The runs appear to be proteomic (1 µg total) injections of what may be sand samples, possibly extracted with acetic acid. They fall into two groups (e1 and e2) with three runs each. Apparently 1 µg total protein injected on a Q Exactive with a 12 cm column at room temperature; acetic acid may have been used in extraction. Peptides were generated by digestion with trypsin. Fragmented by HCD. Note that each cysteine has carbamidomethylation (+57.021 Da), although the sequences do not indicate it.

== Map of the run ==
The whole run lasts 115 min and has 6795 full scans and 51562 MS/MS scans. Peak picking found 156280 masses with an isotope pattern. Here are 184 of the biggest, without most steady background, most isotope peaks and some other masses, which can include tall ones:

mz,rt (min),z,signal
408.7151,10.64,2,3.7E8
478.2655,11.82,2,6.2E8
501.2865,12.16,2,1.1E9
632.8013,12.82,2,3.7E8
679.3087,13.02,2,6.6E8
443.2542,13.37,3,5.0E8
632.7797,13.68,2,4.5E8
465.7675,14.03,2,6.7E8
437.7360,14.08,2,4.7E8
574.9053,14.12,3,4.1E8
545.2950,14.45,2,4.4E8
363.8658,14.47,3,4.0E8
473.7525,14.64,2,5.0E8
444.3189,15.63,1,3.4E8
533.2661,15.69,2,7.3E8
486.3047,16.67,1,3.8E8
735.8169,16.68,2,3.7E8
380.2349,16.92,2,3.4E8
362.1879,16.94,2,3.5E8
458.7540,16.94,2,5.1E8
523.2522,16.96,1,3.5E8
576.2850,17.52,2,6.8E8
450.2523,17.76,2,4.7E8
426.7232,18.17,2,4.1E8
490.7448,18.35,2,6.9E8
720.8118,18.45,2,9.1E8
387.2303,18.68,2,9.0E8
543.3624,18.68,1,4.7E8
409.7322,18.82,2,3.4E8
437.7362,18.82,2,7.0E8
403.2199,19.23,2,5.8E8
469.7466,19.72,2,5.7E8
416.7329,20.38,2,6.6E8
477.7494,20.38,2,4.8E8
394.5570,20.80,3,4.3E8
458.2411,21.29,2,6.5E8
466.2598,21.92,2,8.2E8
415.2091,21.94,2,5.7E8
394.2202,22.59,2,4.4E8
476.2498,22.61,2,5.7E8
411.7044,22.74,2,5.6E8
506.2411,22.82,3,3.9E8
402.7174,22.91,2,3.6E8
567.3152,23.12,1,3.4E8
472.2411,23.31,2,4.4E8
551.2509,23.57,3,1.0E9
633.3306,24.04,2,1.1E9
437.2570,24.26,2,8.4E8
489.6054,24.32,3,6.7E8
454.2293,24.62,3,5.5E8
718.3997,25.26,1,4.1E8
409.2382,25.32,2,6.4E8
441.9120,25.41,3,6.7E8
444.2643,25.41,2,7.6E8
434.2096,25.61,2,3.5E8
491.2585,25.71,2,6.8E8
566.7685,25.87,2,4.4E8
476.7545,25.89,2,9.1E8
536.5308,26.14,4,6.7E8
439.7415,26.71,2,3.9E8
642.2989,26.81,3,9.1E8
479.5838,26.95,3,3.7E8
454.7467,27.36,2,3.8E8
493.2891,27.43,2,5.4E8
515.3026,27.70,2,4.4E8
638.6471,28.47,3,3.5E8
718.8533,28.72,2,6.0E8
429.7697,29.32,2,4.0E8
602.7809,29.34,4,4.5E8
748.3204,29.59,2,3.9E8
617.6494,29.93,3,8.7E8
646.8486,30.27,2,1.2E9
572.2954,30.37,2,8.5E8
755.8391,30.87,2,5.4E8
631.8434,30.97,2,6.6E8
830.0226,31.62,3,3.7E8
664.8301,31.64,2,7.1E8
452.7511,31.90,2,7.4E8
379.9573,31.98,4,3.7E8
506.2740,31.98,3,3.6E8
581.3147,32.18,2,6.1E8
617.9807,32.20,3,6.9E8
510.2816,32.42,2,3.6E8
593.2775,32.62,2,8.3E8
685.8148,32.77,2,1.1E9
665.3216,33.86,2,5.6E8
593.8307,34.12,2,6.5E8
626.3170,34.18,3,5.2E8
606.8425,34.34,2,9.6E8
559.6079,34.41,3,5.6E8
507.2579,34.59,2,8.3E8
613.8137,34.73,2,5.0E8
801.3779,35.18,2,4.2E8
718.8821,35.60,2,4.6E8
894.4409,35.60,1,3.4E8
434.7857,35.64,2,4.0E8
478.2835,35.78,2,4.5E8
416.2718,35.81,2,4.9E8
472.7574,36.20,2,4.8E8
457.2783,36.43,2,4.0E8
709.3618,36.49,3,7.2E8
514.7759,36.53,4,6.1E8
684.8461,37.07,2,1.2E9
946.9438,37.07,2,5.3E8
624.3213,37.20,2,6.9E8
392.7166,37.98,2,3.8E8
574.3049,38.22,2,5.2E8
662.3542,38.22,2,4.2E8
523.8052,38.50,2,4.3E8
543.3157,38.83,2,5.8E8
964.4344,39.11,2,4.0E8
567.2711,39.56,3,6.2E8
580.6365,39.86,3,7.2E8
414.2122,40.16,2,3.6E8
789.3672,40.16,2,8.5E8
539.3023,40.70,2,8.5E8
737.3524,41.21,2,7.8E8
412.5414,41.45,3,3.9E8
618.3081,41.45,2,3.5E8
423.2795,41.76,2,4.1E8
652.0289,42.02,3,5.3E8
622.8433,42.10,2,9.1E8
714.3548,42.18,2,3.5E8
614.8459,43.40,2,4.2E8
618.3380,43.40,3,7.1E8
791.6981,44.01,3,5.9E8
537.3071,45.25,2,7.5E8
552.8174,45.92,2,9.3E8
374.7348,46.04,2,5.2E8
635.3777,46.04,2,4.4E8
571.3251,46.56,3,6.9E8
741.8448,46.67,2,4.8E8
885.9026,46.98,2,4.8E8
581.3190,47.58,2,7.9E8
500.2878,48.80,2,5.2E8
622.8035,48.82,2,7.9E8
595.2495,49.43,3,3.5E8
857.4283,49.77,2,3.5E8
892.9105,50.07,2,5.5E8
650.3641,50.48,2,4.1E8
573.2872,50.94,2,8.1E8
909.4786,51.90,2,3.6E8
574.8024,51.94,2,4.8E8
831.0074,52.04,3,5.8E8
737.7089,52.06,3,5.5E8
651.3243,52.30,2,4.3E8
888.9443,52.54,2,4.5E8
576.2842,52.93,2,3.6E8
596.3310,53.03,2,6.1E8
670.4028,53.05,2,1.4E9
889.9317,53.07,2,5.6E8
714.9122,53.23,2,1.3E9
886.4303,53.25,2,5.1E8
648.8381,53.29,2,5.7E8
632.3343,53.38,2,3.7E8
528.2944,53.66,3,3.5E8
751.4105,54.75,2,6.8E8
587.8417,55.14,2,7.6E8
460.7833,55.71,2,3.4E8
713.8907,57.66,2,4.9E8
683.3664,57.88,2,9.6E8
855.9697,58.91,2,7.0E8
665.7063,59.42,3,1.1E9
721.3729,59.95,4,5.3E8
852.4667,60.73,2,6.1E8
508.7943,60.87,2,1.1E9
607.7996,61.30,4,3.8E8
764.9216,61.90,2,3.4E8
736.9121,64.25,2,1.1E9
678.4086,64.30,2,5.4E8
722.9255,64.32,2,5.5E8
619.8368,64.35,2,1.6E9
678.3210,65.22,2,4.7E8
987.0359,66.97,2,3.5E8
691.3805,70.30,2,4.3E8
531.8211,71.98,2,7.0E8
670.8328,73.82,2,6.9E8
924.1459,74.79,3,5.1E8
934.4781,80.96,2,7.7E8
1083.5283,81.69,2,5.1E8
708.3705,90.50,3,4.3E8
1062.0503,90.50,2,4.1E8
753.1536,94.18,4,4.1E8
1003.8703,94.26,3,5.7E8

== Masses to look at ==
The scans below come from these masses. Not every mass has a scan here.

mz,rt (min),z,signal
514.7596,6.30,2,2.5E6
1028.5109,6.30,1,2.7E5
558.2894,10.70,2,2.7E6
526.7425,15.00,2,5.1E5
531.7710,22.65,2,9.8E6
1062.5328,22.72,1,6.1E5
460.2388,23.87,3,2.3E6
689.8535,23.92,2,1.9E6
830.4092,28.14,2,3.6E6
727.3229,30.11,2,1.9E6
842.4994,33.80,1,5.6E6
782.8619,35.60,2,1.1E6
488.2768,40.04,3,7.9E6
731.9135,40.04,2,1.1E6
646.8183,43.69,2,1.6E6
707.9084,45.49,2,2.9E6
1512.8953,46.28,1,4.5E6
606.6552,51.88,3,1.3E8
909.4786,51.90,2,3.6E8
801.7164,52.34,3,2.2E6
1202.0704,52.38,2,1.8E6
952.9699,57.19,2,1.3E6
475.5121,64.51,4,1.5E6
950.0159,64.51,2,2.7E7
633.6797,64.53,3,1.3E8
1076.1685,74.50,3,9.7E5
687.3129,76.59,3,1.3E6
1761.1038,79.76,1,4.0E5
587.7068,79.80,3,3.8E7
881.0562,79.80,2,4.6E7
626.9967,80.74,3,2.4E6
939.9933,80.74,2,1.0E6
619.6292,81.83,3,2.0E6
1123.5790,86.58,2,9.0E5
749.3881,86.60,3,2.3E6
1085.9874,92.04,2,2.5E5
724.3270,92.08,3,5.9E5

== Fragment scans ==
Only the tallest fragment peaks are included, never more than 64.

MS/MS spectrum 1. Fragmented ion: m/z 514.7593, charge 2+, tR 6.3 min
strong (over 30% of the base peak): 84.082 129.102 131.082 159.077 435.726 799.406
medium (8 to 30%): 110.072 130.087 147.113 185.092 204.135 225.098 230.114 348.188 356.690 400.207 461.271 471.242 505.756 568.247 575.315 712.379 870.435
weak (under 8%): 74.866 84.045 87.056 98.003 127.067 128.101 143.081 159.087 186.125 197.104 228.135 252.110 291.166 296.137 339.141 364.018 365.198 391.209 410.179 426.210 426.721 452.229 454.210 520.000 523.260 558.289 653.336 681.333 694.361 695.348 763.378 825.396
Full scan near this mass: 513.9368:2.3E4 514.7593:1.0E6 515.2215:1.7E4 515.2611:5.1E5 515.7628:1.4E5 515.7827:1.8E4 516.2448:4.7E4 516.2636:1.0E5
Proposed sequence: SAASHNIGSGK 99%
Fragment ions: immonium K-NH3 (84.082), immonium N (87.056), immonium H (110.072), y1-H2O (129.102), y1-NH3 (130.087), a2 (131.082), internal AA (143.081), y1 (147.113), b2 (159.077), y2-H2O (186.125), internal SH-CO (197.104), y2 (204.135), internal SH (225.098), internal NI (228.135), b3 (230.114), internal HN (252.110), y3 (291.166), internal ASH (296.137), internal SHN (339.141), y4 (348.188), y7²⁺ (356.690), y8²⁺ (400.207), internal ASHN (410.179), a5 (426.210), y9-H2O²⁺ (426.721), y9²⁺ (435.726), internal SHNI (452.229), b5 (454.210), y5 (461.271), y10²⁺ (471.242), precursor-H2O²⁺ (505.756), y6-NH3 (558.289), b6 (568.247), y6 (575.315), a7 (653.336), b7 (681.333), y7-H2O (694.361), y7-NH3 (695.348), y7 (712.379), y8 (799.406)

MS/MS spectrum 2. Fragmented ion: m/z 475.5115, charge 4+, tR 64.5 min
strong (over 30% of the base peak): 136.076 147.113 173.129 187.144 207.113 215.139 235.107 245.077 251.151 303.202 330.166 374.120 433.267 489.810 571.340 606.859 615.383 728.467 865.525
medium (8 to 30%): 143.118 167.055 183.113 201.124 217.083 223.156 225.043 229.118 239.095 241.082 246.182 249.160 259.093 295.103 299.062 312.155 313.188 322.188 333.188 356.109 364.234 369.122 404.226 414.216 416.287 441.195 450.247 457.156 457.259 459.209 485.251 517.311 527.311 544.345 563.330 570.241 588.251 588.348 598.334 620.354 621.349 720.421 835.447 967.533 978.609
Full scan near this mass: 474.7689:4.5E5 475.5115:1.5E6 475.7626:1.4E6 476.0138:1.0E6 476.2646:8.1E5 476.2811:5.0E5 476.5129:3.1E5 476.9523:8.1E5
Proposed sequence: TLDEEVAYLHLAQLGVK 99%
Fragment ions: immonium Y (136.076), y1 (147.113), a2 (187.144), internal LD-CO (201.124), internal AY-CO (207.113), b2 (215.139), internal DE-CO (217.083), internal LH-CO (223.156), internal LD (229.118), internal AY (235.107), internal EE-H2O (241.082), internal DE (245.077), y2 (246.182), internal LH (251.151), internal EE (259.093), y3 (303.202), b3-H2O (312.155), internal LAQ (313.188), internal HLA (322.188), b3 (330.166), internal DEE-H2O (356.109), internal LHL (364.234), internal DEE (374.120), internal YLH (414.216), y4 (416.287), y8²⁺ (433.267), b4-H2O (441.195), y16⁴⁺ (450.247), b4 (459.209), internal AYLH (485.251), y9²⁺ (489.810), y5 (544.345), b5-H2O (570.241), y10²⁺ (571.340), b5 (588.251), y11²⁺ (606.859), y6 (615.383), y7 (728.467), y8 (865.525), y9 (978.609)

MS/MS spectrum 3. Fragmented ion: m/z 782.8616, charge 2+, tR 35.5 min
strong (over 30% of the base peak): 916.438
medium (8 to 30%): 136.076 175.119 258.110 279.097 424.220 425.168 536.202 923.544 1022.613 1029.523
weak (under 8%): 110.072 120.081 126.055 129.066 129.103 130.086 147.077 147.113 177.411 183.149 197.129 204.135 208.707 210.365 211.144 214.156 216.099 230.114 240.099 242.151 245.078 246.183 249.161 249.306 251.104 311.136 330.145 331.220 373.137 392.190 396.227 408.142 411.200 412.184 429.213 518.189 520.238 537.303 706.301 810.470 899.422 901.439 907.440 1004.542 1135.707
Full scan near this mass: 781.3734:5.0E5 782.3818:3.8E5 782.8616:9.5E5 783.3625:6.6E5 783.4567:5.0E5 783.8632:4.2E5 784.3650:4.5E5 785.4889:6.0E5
Proposed sequence: YDEQIPIGEETDR 99%
Fragment ions: immonium Y (136.076), y1 (175.119), internal IP-CO (183.149), internal IP (211.144), internal QI-CO (214.156), internal EQ-CO (230.114), internal EQ-H2O (240.099), internal QI (242.151), internal DE (245.078), a2 (251.104), internal EQ (258.110), b2 (279.097), internal DEQ (373.137), b3 (408.142), b4-H2O (518.189), y4 (520.238), b4 (536.202), y6 (706.301), b8-NH3 (899.422), b8 (916.438), y9 (1029.523)

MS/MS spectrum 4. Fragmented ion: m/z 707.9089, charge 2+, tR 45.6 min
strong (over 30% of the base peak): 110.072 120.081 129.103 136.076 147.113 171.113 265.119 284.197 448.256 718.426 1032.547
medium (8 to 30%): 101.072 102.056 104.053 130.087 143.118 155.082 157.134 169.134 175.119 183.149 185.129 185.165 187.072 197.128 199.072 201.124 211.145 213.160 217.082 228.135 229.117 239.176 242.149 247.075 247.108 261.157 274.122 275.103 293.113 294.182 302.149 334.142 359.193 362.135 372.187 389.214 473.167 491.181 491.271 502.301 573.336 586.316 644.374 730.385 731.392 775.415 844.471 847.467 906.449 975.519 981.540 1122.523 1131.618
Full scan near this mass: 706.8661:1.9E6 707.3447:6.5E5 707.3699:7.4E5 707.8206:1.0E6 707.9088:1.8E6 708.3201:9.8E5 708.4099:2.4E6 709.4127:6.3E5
Proposed sequence: VALVGQEPVLYAR 99%
Fragment ions: immonium Q (101.072), immonium E (102.056), immonium Y (136.076), a2 (143.118), b2 (171.113), y1 (175.119), b3 (284.197), y6 (718.426), y7 (847.467), y8 (975.519), y9 (1032.547), y10 (1131.618)

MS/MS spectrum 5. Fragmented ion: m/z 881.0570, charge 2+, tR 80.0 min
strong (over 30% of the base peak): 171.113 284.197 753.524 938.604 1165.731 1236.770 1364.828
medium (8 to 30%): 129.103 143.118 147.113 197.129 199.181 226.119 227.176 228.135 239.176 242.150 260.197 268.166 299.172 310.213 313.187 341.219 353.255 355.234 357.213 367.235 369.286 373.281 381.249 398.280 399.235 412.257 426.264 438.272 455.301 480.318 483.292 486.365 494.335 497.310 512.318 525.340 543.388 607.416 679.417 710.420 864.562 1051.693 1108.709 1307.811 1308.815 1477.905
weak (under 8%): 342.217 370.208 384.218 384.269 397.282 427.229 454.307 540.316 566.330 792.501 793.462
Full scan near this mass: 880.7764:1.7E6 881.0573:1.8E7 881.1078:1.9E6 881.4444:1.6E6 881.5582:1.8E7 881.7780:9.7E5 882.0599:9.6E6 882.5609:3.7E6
Proposed sequence: VALLGAAGGIGQPLGLLLK 99%
Fragment ions: y1-H2O (129.103), a2 (143.118), y1 (147.113), b2 (171.113), internal LL-CO (199.181), internal QP (226.119), internal LL (227.176), internal GGI (228.135), internal LGA (242.150), y2 (260.197), internal PLG (268.166), b3 (284.197), internal IGQ (299.172), internal LGAA (313.187), internal ALLG (355.234), a4 (369.286), y3 (373.281), internal PLGL (381.249), b4 (397.282), b5 (454.307), y4 (486.365), internal PLGLL (494.335), b6 (525.340), y5 (543.388), internal PLGLLL (607.416), b9 (710.420), y7 (753.524), y8-NH3 (864.562), y9 (938.604), y10 (1051.693), y11 (1108.709), y12 (1165.731), y13 (1236.770), y14 (1307.811), y14+i (1308.815), y15 (1364.828), y16 (1477.905)

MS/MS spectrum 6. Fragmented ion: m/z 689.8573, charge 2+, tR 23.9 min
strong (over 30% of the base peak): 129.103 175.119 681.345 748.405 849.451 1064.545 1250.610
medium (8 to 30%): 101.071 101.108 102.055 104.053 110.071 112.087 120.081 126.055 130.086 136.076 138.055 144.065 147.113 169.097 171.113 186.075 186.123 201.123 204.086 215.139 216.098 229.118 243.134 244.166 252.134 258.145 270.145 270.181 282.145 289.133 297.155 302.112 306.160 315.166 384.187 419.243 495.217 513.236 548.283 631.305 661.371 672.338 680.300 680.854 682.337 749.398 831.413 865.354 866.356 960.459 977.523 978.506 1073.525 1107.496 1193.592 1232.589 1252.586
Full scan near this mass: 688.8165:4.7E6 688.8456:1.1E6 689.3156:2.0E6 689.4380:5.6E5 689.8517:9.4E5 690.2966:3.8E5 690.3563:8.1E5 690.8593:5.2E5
Proposed sequence: KGESQTSLEIMR 99%
Fragment ions: immonium Q (101.071), a1 (101.108), immonium E (102.055), immonium M (104.053), immonium R-NH3 (112.087), b2-NH3 (169.097), y1 (175.119), b2 (186.123), internal SL (201.123), internal LE-CO (215.139), internal SQ (216.098), internal LE (243.134), y2-NH3 (289.133), b3-H2O (297.155), y2 (306.160), b3 (315.166), b4-H2O (384.187), y3 (419.243), b5-NH3 (513.236), y4 (548.283), b6 (631.305), y5 (661.371), precursor-H2O²⁺ (680.854), precursor-NH3²⁺ (681.345), y6 (748.405), b8 (831.413), y7 (849.451), b9 (960.459), y8 (977.523), y9 (1064.545), y10 (1193.592), y11-H2O (1232.589), y11 (1250.610)

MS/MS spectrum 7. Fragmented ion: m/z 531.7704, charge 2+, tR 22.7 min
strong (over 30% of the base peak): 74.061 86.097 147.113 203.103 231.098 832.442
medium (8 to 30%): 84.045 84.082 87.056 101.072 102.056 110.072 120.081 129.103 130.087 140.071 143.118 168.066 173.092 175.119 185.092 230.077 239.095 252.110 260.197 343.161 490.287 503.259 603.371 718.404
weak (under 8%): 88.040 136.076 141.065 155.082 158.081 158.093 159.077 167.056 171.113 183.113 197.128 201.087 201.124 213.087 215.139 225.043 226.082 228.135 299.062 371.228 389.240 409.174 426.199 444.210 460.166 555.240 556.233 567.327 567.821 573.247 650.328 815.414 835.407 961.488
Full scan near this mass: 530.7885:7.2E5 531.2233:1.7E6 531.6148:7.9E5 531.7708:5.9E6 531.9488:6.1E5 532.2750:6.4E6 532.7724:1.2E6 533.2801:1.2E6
Proposed sequence: TENDITELK 99%
Fragment ions: a1 (74.061), immonium E-H2O (84.045), immonium K-NH3 (84.082), immonium L/I (86.097), immonium N (87.056), immonium D (88.040), immonium E (102.056), y1-H2O (129.103), y1-NH3 (130.087), y1 (147.113), internal IT-H2O (197.128), a2 (203.103), b2-H2O (213.087), internal IT (215.139), internal ND (230.077), b2 (231.098), y2 (260.197), internal NDI (343.161), y3-H2O (371.228), y3 (389.240), internal NDIT (444.210), b4 (460.166), y4 (490.287), b5-H2O (555.240), b5 (573.247), y5 (603.371), y6 (718.404), y7-NH3 (815.414), y7 (832.442), y8 (961.488)

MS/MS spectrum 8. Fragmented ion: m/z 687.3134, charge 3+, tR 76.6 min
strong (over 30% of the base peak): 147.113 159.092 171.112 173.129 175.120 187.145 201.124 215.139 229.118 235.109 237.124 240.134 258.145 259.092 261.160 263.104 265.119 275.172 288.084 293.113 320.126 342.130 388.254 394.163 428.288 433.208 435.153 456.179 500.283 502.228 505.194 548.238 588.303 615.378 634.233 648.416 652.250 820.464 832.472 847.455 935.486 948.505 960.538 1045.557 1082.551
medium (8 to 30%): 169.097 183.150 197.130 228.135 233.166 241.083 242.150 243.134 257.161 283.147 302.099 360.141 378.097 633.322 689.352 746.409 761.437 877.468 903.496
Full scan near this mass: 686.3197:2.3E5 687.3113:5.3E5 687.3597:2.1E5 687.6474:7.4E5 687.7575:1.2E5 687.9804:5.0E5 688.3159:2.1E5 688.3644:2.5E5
Proposed sequence: EETYEYYFDGDFLIQK 99%
Fragment ions: y1 (147.113), b2-H2O (241.083), y2-H2O (257.161), y2-NH3 (258.145), b2 (259.092), y2 (275.172), internal DGD (288.084), internal FDG (320.126), b3-H2O (342.130), b3 (360.141), y3 (388.254), internal ETY (394.163), internal GDFL (433.208), internal FDGD (435.153), internal YEY (456.179), b4-H2O (505.194), b5-H2O (634.233), y5 (648.416), b5 (652.250), y6-NH3 (746.409), y7 (820.464), y8 (935.486), y9 (1082.551)

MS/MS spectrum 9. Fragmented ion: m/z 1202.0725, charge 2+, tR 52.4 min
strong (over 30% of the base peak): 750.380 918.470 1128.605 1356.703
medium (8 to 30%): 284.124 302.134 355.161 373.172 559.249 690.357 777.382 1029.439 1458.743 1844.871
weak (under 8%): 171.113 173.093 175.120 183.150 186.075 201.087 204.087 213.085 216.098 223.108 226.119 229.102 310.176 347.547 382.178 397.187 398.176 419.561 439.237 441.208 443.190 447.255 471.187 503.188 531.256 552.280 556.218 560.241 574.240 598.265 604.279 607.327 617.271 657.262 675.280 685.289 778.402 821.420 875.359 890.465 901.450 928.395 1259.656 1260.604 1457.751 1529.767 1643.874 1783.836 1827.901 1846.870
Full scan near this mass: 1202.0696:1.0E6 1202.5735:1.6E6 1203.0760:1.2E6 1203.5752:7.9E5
Proposed sequence: AETAWGSGDATPMPLPAPTNQYK 99%
Fragment ions: a2 (173.093), b2 (201.087), internal TN (216.098), internal PM (229.102), b3-H2O (284.124), b3 (302.134), y2 (310.176), b4-H2O (355.161), b4 (373.172), internal PMPL (439.237), internal PTNQ (441.208), a5 (531.256), y4 (552.280), b5 (559.249), b6-H2O (598.265), internal PMPLPA (607.327), b7-H2O (685.289), y6 (750.380), y7 (821.420), b9 (875.359), y8-NH3 (901.450), y8 (918.470), b10-H2O (928.395), b11-H2O (1029.439), y10 (1128.605), y11 (1259.656), y12 (1356.703), y13 (1457.751), y13+i (1458.743), y18 (1844.871)

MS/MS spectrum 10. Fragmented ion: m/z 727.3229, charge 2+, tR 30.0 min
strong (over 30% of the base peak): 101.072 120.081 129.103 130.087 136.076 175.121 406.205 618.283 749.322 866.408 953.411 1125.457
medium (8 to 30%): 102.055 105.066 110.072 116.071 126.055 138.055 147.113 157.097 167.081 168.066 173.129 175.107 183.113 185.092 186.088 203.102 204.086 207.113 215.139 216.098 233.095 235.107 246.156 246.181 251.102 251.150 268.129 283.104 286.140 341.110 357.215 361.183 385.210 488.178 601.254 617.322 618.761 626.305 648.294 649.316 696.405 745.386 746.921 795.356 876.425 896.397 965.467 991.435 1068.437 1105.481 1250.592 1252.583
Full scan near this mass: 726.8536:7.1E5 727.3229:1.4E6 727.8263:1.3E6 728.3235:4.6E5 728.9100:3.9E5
Proposed sequence: ISQGN[+0.9840]GFMPDGSSR 99%
Fragment ions: immonium Q (101.072), immonium F (120.081), a2 (173.129), y1 (175.121), b2-H2O (183.113), y4 (406.205), y6-NH3 (601.254), y6 (618.283), y7 (749.322), y8 (896.397), y9 (953.411), y10 (1068.437), y11 (1125.457)

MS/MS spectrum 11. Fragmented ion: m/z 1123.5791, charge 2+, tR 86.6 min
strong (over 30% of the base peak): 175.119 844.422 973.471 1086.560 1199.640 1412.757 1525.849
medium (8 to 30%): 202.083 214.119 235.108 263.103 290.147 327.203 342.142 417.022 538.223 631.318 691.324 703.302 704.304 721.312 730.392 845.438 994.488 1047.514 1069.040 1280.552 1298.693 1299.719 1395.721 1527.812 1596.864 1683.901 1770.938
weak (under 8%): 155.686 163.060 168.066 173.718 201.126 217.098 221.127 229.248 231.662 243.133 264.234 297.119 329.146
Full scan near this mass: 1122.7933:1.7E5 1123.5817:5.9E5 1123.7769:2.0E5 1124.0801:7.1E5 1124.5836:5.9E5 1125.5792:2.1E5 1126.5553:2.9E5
Proposed sequence: FDVNSSAINVLIENVNNLDR 99%
Fragment ions: y1 (175.119), internal NS (202.083), internal VN (214.119), a2 (235.108), internal IE (243.133), b2 (263.103), y2 (290.147), internal INV (327.203), internal DVN (329.146), y5 (631.318), b7-H2O (703.302), b7 (721.312), y6 (730.392), y7 (844.422), y8 (973.471), b10 (1047.514), y9 (1086.560), y10 (1199.640), y11 (1298.693), y12-NH3 (1395.721), y12 (1412.757), y13 (1525.849), y14 (1596.864), y15 (1683.901), y16 (1770.938)

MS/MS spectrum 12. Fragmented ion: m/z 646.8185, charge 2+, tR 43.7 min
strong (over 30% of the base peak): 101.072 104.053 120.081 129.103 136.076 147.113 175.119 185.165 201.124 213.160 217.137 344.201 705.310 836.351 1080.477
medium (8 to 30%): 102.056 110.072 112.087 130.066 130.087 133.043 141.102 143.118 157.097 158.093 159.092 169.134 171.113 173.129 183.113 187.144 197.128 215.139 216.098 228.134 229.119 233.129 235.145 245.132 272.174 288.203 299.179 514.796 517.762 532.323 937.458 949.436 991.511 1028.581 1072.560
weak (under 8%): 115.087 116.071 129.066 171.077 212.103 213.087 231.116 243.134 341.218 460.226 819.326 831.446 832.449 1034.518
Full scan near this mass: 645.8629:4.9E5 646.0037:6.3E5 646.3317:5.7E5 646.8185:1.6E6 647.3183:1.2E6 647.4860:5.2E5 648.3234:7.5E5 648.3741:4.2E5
Proposed sequence: LVMIMGGMNGNR 99%
Fragment ions: immonium M (104.053), immonium R-NH3 (112.087), y1-NH3 (158.093), y1 (175.119), a2 (185.165), b2 (213.160), b3 (344.201), y4 (460.226), y7 (705.310), y8-NH3 (819.326), y8 (836.351), y9 (949.436), y10 (1080.477)

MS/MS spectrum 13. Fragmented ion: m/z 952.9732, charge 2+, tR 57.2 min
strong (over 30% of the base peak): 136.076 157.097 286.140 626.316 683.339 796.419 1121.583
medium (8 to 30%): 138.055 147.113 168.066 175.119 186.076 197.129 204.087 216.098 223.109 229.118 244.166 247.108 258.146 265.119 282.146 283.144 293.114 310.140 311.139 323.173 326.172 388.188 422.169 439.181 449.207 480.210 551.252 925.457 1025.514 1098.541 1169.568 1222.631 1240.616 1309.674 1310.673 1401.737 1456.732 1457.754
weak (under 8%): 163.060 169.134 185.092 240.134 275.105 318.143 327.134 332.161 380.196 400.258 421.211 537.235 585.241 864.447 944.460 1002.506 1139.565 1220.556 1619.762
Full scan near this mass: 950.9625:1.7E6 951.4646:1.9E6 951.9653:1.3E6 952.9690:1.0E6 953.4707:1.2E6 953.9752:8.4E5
Proposed sequence: GVEYFSTPVELGPN[-17.0265]GVEK 70%; alternatively another sequence or form 30%
Fragment ions: immonium Y (136.076), y1 (147.113), b2 (157.097), internal PV-CO (169.134), internal PV (197.129), internal VE (229.118), a3 (258.146), internal EY-CO (265.119), internal EY-H2O (275.105), internal YF-CO (283.144), b3 (286.140), internal EY (293.114), internal YF (311.139), internal PVE (326.172), a4 (421.211), b4 (449.207), internal PN[-17.0265]GVE (480.210), y6 (626.316), y7 (683.339), y8 (796.419), y9 (925.457), precursor-NH3²⁺ (944.460), y11 (1121.583), y12 (1222.631), y13 (1309.674), y13+i (1310.673), y14 (1456.732)

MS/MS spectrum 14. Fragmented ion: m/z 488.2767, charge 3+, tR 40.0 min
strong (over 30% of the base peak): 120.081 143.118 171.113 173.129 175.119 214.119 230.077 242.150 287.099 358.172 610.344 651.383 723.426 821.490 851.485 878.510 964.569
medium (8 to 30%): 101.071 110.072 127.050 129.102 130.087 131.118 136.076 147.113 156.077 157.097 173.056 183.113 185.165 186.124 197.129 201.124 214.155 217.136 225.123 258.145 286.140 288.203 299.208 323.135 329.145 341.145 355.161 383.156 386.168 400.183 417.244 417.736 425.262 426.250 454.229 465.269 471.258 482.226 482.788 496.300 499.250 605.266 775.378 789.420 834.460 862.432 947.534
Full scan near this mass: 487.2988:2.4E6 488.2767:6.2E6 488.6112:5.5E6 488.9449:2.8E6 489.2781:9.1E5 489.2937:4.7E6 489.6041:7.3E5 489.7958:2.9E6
Proposed sequence: LGDNVIQINAHLR 99%
Fragment ions: immonium Q (101.071), immonium H (110.072), a2 (143.118), b2 (171.113), internal GD (173.056), y1 (175.119), internal NV-CO (186.124), internal NV (214.119), internal IQ-CO (214.155), internal DN (230.077), internal IQ (242.150), a3 (258.145), b3 (286.140), internal GDN (287.099), y2 (288.203), internal DNV (329.145), b4-NH3 (383.156), internal GDNV (386.168), b4 (400.183), y7-NH3²⁺ (417.736), y3 (425.262), y7²⁺ (426.250), a5 (471.258), b5-NH3 (482.226), y8²⁺ (482.788), y4 (496.300), b5 (499.250), y5 (610.344), y6 (723.426), y7-NH3 (834.460), y7 (851.485), y8 (964.569)

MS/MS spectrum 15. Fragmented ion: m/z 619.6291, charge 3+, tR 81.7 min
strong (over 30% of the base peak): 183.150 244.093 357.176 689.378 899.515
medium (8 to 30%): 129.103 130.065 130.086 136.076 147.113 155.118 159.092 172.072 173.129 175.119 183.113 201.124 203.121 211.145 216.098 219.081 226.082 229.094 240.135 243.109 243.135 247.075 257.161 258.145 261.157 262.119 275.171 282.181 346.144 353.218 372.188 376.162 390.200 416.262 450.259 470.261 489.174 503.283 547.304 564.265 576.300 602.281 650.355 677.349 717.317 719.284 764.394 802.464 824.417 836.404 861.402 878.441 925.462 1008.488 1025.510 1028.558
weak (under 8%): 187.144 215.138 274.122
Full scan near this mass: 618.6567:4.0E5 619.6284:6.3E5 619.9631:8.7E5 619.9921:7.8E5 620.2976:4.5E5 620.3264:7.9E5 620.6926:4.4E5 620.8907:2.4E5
Proposed sequence: VMDMNQIFNNFLDQK 99%
Fragment ions: y1-H2O (129.103), y1-NH3 (130.086), y1 (147.113), a2 (203.121), y2-H2O (257.161), y2-NH3 (258.145), y2 (275.171), b3 (346.144), y3-H2O (372.188), internal FNN (376.162), y3 (390.200), internal DMNQ (489.174), y4 (503.283), y5 (650.355), b6 (719.284), y6 (764.394), y7-NH3 (861.402), y7 (878.441), y8-NH3 (1008.488), y8 (1025.510)
Probable second peptide in the scan: NEILSCLEPLAAMIQR [z=3] - y1 (175.119), b2 (244.093), b3 (357.176), y3 (416.262), b4 (470.261), y4 (547.304), y6 (689.378), y7 (802.464), y8 (899.515), y9 (1028.558)

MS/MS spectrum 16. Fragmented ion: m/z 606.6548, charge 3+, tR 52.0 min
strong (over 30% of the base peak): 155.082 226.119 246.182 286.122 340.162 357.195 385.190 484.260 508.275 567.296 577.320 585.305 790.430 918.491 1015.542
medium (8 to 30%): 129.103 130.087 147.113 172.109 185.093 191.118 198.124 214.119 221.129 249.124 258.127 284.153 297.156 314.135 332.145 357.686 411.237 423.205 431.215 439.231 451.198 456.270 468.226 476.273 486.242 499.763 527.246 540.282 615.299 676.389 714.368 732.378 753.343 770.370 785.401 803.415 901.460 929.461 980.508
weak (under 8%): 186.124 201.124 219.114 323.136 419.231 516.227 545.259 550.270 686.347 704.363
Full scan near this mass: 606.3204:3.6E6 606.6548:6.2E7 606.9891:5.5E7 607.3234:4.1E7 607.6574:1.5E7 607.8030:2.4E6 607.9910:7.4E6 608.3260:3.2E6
Proposed sequence: PGMVVTFAPQNVTTEVK 99%
Fragment ions: y1-H2O (129.103), y1-NH3 (130.087), y1 (147.113), b2 (155.082), internal NV-CO (186.124), internal FA-CO (191.118), internal PQ-CO (198.124), internal VT (201.124), internal NV (214.119), internal FA (219.114), internal TF-CO (221.129), internal PQ (226.119), y2 (246.182), internal TF (249.124), a3 (258.127), b3 (286.122), internal APQ (297.156), internal TTE-H2O (314.135), internal TTE (332.145), internal PQN (340.162), a4 (357.195), b4 (385.190), internal VTFA (419.231), internal VTTE (431.215), internal PQNV (439.231), y4 (476.273), b5 (484.260), y9-NH3²⁺ (499.763), y9²⁺ (508.275), internal PQNVT (540.282), b6-H2O (567.296), y5 (577.320), b6 (585.305), y6 (676.389), b7-H2O (714.368), b7 (732.378), b8-H2O (785.401), y7 (790.430), b8 (803.415), y8-NH3 (901.460), y8 (918.491), y9 (1015.542)

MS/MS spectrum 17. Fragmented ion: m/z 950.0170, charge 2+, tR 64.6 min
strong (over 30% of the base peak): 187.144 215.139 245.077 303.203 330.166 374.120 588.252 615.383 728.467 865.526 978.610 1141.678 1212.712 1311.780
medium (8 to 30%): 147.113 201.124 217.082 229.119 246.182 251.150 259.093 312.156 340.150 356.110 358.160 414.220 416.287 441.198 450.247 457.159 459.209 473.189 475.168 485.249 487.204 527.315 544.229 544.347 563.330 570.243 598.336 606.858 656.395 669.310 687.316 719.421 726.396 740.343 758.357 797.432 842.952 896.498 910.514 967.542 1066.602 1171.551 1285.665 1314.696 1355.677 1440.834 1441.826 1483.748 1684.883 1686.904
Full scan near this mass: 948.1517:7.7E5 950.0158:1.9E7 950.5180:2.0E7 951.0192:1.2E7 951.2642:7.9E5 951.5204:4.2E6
The same neutral mass as scan 2, at another charge and at about the same time. Recurring here: that scan's y3, y4, y5, y6, y7, y8, y9 and y11²⁺.
Proposed sequence: TLDEEVAYLHLAQLGVK 99%
Fragment ions: y1 (147.113), a2 (187.144), internal LD-CO (201.124), b2 (215.139), internal DE-CO (217.082), internal LD (229.119), internal DE (245.077), y2 (246.182), internal LH (251.150), internal EE (259.093), y3 (303.203), b3-H2O (312.156), b3 (330.166), internal LDE-H2O (340.150), internal DEE-H2O (356.110), internal LDE (358.160), internal DEE (374.120), y4 (416.287), b4-H2O (441.198), internal HLAQ (450.247), b4 (459.209), internal DEEV (473.189), internal AYLH (485.249), internal LDEE (487.204), y5-NH3 (527.315), y5 (544.347), b5-H2O (570.243), b5 (588.252), y11²⁺ (606.858), y6 (615.383), y12²⁺ (656.395), b6-H2O (669.310), b6 (687.316), y7 (728.467), b7-H2O (740.343), b7 (758.357), y15²⁺ (842.952), y8 (865.526), y9 (978.610), y10 (1141.678), y11 (1212.712), y12 (1311.780), b12 (1355.677), y13 (1440.834), y13+i (1441.826), b13 (1483.748), y15 (1684.883)

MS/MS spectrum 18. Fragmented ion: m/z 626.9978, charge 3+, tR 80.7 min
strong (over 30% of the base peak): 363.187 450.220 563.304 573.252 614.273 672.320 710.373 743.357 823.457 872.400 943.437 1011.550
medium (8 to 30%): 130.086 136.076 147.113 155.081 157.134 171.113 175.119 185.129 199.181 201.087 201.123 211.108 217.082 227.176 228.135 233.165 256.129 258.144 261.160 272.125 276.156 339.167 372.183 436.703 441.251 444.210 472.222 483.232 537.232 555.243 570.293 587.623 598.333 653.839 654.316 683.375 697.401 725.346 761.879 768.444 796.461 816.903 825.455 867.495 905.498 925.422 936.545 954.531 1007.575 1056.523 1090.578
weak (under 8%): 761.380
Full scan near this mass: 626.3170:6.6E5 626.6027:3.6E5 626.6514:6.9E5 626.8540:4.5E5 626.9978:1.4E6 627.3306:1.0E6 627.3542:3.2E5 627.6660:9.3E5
Proposed sequence: PGTTSEVAEAILFLSSEK 99%
Fragment ions: y1-NH3 (130.086), y1 (147.113), b2 (155.081), internal AI-CO (157.134), internal VA (171.113), internal AI (185.129), internal IL-CO (199.181), internal AE (201.087), internal LS (201.123), internal SE (217.082), internal IL (227.176), a3 (228.135), internal LF-CO (233.165), b3 (256.129), y2-H2O (258.144), internal LF (261.160), internal AEA (272.125), y2 (276.156), b4-H2O (339.167), y3 (363.187), b5 (444.210), y4 (450.220), b6-H2O (555.243), y5 (563.304), b6 (573.252), b7 (672.320), y6 (710.373), b8-H2O (725.346), b8 (743.357), y7 (823.457), b9 (872.400), b10-H2O (925.422), y8 (936.545), b10 (943.437), y9 (1007.575), b11 (1056.523)

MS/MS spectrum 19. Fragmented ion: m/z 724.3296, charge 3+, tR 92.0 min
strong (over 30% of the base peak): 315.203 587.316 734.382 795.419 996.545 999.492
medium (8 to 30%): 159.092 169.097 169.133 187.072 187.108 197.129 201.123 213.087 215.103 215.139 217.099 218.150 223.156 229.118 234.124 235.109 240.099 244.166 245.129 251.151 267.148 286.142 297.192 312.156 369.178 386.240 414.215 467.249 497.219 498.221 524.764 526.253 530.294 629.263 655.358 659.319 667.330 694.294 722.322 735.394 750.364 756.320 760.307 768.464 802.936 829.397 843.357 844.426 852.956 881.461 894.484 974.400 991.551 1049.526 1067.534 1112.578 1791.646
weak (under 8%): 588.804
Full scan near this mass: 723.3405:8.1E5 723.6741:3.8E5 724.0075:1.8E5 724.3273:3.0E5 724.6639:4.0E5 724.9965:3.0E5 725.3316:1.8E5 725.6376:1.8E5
Proposed sequence: VDMPDVGEMMANFFGGSAPAK 99%
Fragment ions: a2 (187.108), y2-NH3 (201.123), b2 (215.103), y2 (218.150), internal VGE (286.142), y3-H2O (297.192), internal PDV (312.156), y3 (315.203), internal PDVG (369.178), y4 (386.240), internal PDVGE (498.221), y11-H2O²⁺ (524.764), y6 (530.294), y7 (587.316), internal PDVGEM (629.263), y8 (734.382), b8 (843.357), y9 (881.461), b9 (974.400)

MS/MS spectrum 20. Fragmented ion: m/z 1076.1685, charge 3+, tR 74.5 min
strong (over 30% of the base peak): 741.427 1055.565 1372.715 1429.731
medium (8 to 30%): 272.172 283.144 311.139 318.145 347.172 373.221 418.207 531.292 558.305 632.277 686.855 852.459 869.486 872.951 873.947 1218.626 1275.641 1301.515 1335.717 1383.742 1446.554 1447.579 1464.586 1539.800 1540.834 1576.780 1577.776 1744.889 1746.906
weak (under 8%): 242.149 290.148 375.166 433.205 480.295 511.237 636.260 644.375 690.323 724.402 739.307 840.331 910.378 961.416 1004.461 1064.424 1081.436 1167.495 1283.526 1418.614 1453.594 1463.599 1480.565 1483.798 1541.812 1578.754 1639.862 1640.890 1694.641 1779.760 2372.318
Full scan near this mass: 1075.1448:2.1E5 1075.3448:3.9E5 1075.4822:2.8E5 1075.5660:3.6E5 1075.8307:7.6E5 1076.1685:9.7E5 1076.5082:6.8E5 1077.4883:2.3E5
Proposed sequence: unidentified

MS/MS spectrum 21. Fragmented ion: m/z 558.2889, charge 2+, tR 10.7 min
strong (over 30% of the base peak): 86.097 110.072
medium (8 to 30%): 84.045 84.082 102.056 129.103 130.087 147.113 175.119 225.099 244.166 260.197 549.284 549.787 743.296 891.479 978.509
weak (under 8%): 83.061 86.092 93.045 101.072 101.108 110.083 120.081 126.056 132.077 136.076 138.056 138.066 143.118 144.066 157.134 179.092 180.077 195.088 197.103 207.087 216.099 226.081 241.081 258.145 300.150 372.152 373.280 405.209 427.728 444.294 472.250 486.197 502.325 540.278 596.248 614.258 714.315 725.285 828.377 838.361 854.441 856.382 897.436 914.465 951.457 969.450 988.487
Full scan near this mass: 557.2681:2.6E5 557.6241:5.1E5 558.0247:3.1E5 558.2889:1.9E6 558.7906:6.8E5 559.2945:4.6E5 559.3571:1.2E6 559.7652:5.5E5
Proposed sequence: HSSSSQELLK 99%
Fragment ions: immonium E-H2O (84.045), immonium K-NH3 (84.082), immonium L/I (86.097), immonium Q (101.072), immonium K (101.108), immonium E (102.056), immonium H (110.072), y1-H2O (129.103), y1-NH3 (130.087), y1 (147.113), a2 (197.103), b2-H2O (207.087), internal SQ (216.099), b2 (225.099), y2 (260.197), b7²⁺ (372.152), y3 (373.280), b5 (486.197), y4 (502.325), precursor-H2O²⁺ (549.284), precursor-H2O²⁺+i (549.787), b6-H2O (596.248), b6 (614.258), b7-H2O (725.285), b7 (743.296), b8-H2O (838.361), b8 (856.382), y8 (891.479), b9-H2O (951.457), y9 (978.509)

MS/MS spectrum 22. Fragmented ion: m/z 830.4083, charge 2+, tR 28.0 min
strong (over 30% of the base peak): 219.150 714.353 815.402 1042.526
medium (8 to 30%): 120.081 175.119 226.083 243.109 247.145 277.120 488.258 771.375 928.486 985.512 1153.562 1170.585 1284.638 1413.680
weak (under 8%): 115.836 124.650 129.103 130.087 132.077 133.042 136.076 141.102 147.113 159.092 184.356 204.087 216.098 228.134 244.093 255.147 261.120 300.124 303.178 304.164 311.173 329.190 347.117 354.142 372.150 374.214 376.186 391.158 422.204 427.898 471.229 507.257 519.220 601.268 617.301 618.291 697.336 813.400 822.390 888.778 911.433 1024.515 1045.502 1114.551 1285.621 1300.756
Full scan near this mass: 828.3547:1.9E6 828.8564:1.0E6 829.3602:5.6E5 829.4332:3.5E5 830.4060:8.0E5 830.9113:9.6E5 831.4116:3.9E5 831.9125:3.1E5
Proposed sequence: VFENQGGLTPENAQR 99%
Fragment ions: immonium F (120.081), y1 (175.119), internal EN-CO (216.098), a2 (219.150), internal EN-H2O (226.083), internal GGL (228.134), internal NQ (243.109), internal EN (244.093), b2 (247.145), internal FE (277.120), y2 (303.178), internal ENQ-H2O (354.142), internal ENQ (372.150), y3 (374.214), b3 (376.186), y4-NH3 (471.229), y4 (488.258), internal FENQ (519.220), b5-NH3 (601.268), y5 (617.301), b5 (618.291), y6 (714.353), y7 (815.402), y8 (928.486), y9 (985.512), y10-H2O (1024.515), y10 (1042.526), y11-NH3 (1153.562), y11 (1170.585), y12 (1284.638), y13 (1413.680)

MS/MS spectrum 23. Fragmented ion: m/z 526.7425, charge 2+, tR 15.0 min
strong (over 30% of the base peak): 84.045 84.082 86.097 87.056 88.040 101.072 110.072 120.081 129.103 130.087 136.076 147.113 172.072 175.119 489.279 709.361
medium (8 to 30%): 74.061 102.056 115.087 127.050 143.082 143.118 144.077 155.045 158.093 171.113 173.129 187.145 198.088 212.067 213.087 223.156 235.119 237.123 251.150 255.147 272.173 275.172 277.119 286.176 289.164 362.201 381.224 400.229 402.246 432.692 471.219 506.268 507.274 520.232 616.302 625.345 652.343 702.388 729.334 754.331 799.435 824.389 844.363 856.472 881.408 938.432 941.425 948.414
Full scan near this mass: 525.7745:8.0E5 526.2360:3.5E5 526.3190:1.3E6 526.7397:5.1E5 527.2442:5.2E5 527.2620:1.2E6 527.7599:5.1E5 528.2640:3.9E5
Proposed sequence: NGGDGYSINR 99%
Fragment ions: immonium L/I (86.097), a1 (87.056), immonium D (88.040), immonium Y (136.076), a2 (144.077), b2-NH3 (155.045), y1-NH3 (158.093), b2 (172.072), y1 (175.119), b3-NH3 (212.067), y2 (289.164), y3 (402.246), y8-NH3²⁺ (432.692), y4 (489.279), y5 (652.343), y6 (709.361), y7 (824.389), y8 (881.408), y9 (938.432)

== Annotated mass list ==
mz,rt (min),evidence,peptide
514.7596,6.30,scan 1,SAASHNIGSGK
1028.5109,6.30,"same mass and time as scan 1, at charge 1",SAASHNIGSGK
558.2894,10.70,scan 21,HSSSSQELLK
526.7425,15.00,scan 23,NGGDGYSINR
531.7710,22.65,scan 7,TENDITELK
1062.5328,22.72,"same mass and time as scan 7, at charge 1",TENDITELK
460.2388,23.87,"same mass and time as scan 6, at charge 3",KGESQTSLEIMR
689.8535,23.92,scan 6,KGESQTSLEIMR
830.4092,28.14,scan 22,VFENQGGLTPENAQR
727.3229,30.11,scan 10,ISQGN[+0.9840]GFMPDGSSR
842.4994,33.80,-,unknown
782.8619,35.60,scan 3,YDEQIPIGEETDR
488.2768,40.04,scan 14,LGDNVIQINAHLR
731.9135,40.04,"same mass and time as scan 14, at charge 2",LGDNVIQINAHLR
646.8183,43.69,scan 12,LVMIMGGMNGNR
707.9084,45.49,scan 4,VALVGQEPVLYAR
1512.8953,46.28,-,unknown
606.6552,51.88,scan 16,PGMVVTFAPQNVTTEVK
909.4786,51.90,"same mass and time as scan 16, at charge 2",PGMVVTFAPQNVTTEVK
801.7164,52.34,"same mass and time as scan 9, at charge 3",AETAWGSGDATPMPLPAPTNQYK
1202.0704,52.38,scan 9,AETAWGSGDATPMPLPAPTNQYK
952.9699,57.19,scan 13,GVEYFSTPVELGPN[-17.0265]GVEK (uncertain)
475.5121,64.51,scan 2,TLDEEVAYLHLAQLGVK
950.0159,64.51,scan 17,TLDEEVAYLHLAQLGVK
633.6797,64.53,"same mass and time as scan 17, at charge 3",TLDEEVAYLHLAQLGVK
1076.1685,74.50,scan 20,unknown
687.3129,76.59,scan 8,EETYEYYFDGDFLIQK
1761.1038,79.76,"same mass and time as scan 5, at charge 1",VALLGAAGGIGQPLGLLLK
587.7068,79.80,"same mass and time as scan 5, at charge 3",VALLGAAGGIGQPLGLLLK
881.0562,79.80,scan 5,VALLGAAGGIGQPLGLLLK
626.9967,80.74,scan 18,PGTTSEVAEAILFLSSEK
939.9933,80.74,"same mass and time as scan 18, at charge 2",PGTTSEVAEAILFLSSEK
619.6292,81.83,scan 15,VMDMNQIFNNFLDQK
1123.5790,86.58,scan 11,FDVNSSAINVLIENVNNLDR
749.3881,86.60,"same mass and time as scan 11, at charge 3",FDVNSSAINVLIENVNNLDR
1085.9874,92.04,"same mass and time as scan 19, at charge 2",VDMPDVGEMMANFFGGSAPAK
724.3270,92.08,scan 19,VDMPDVGEMMANFFGGSAPAK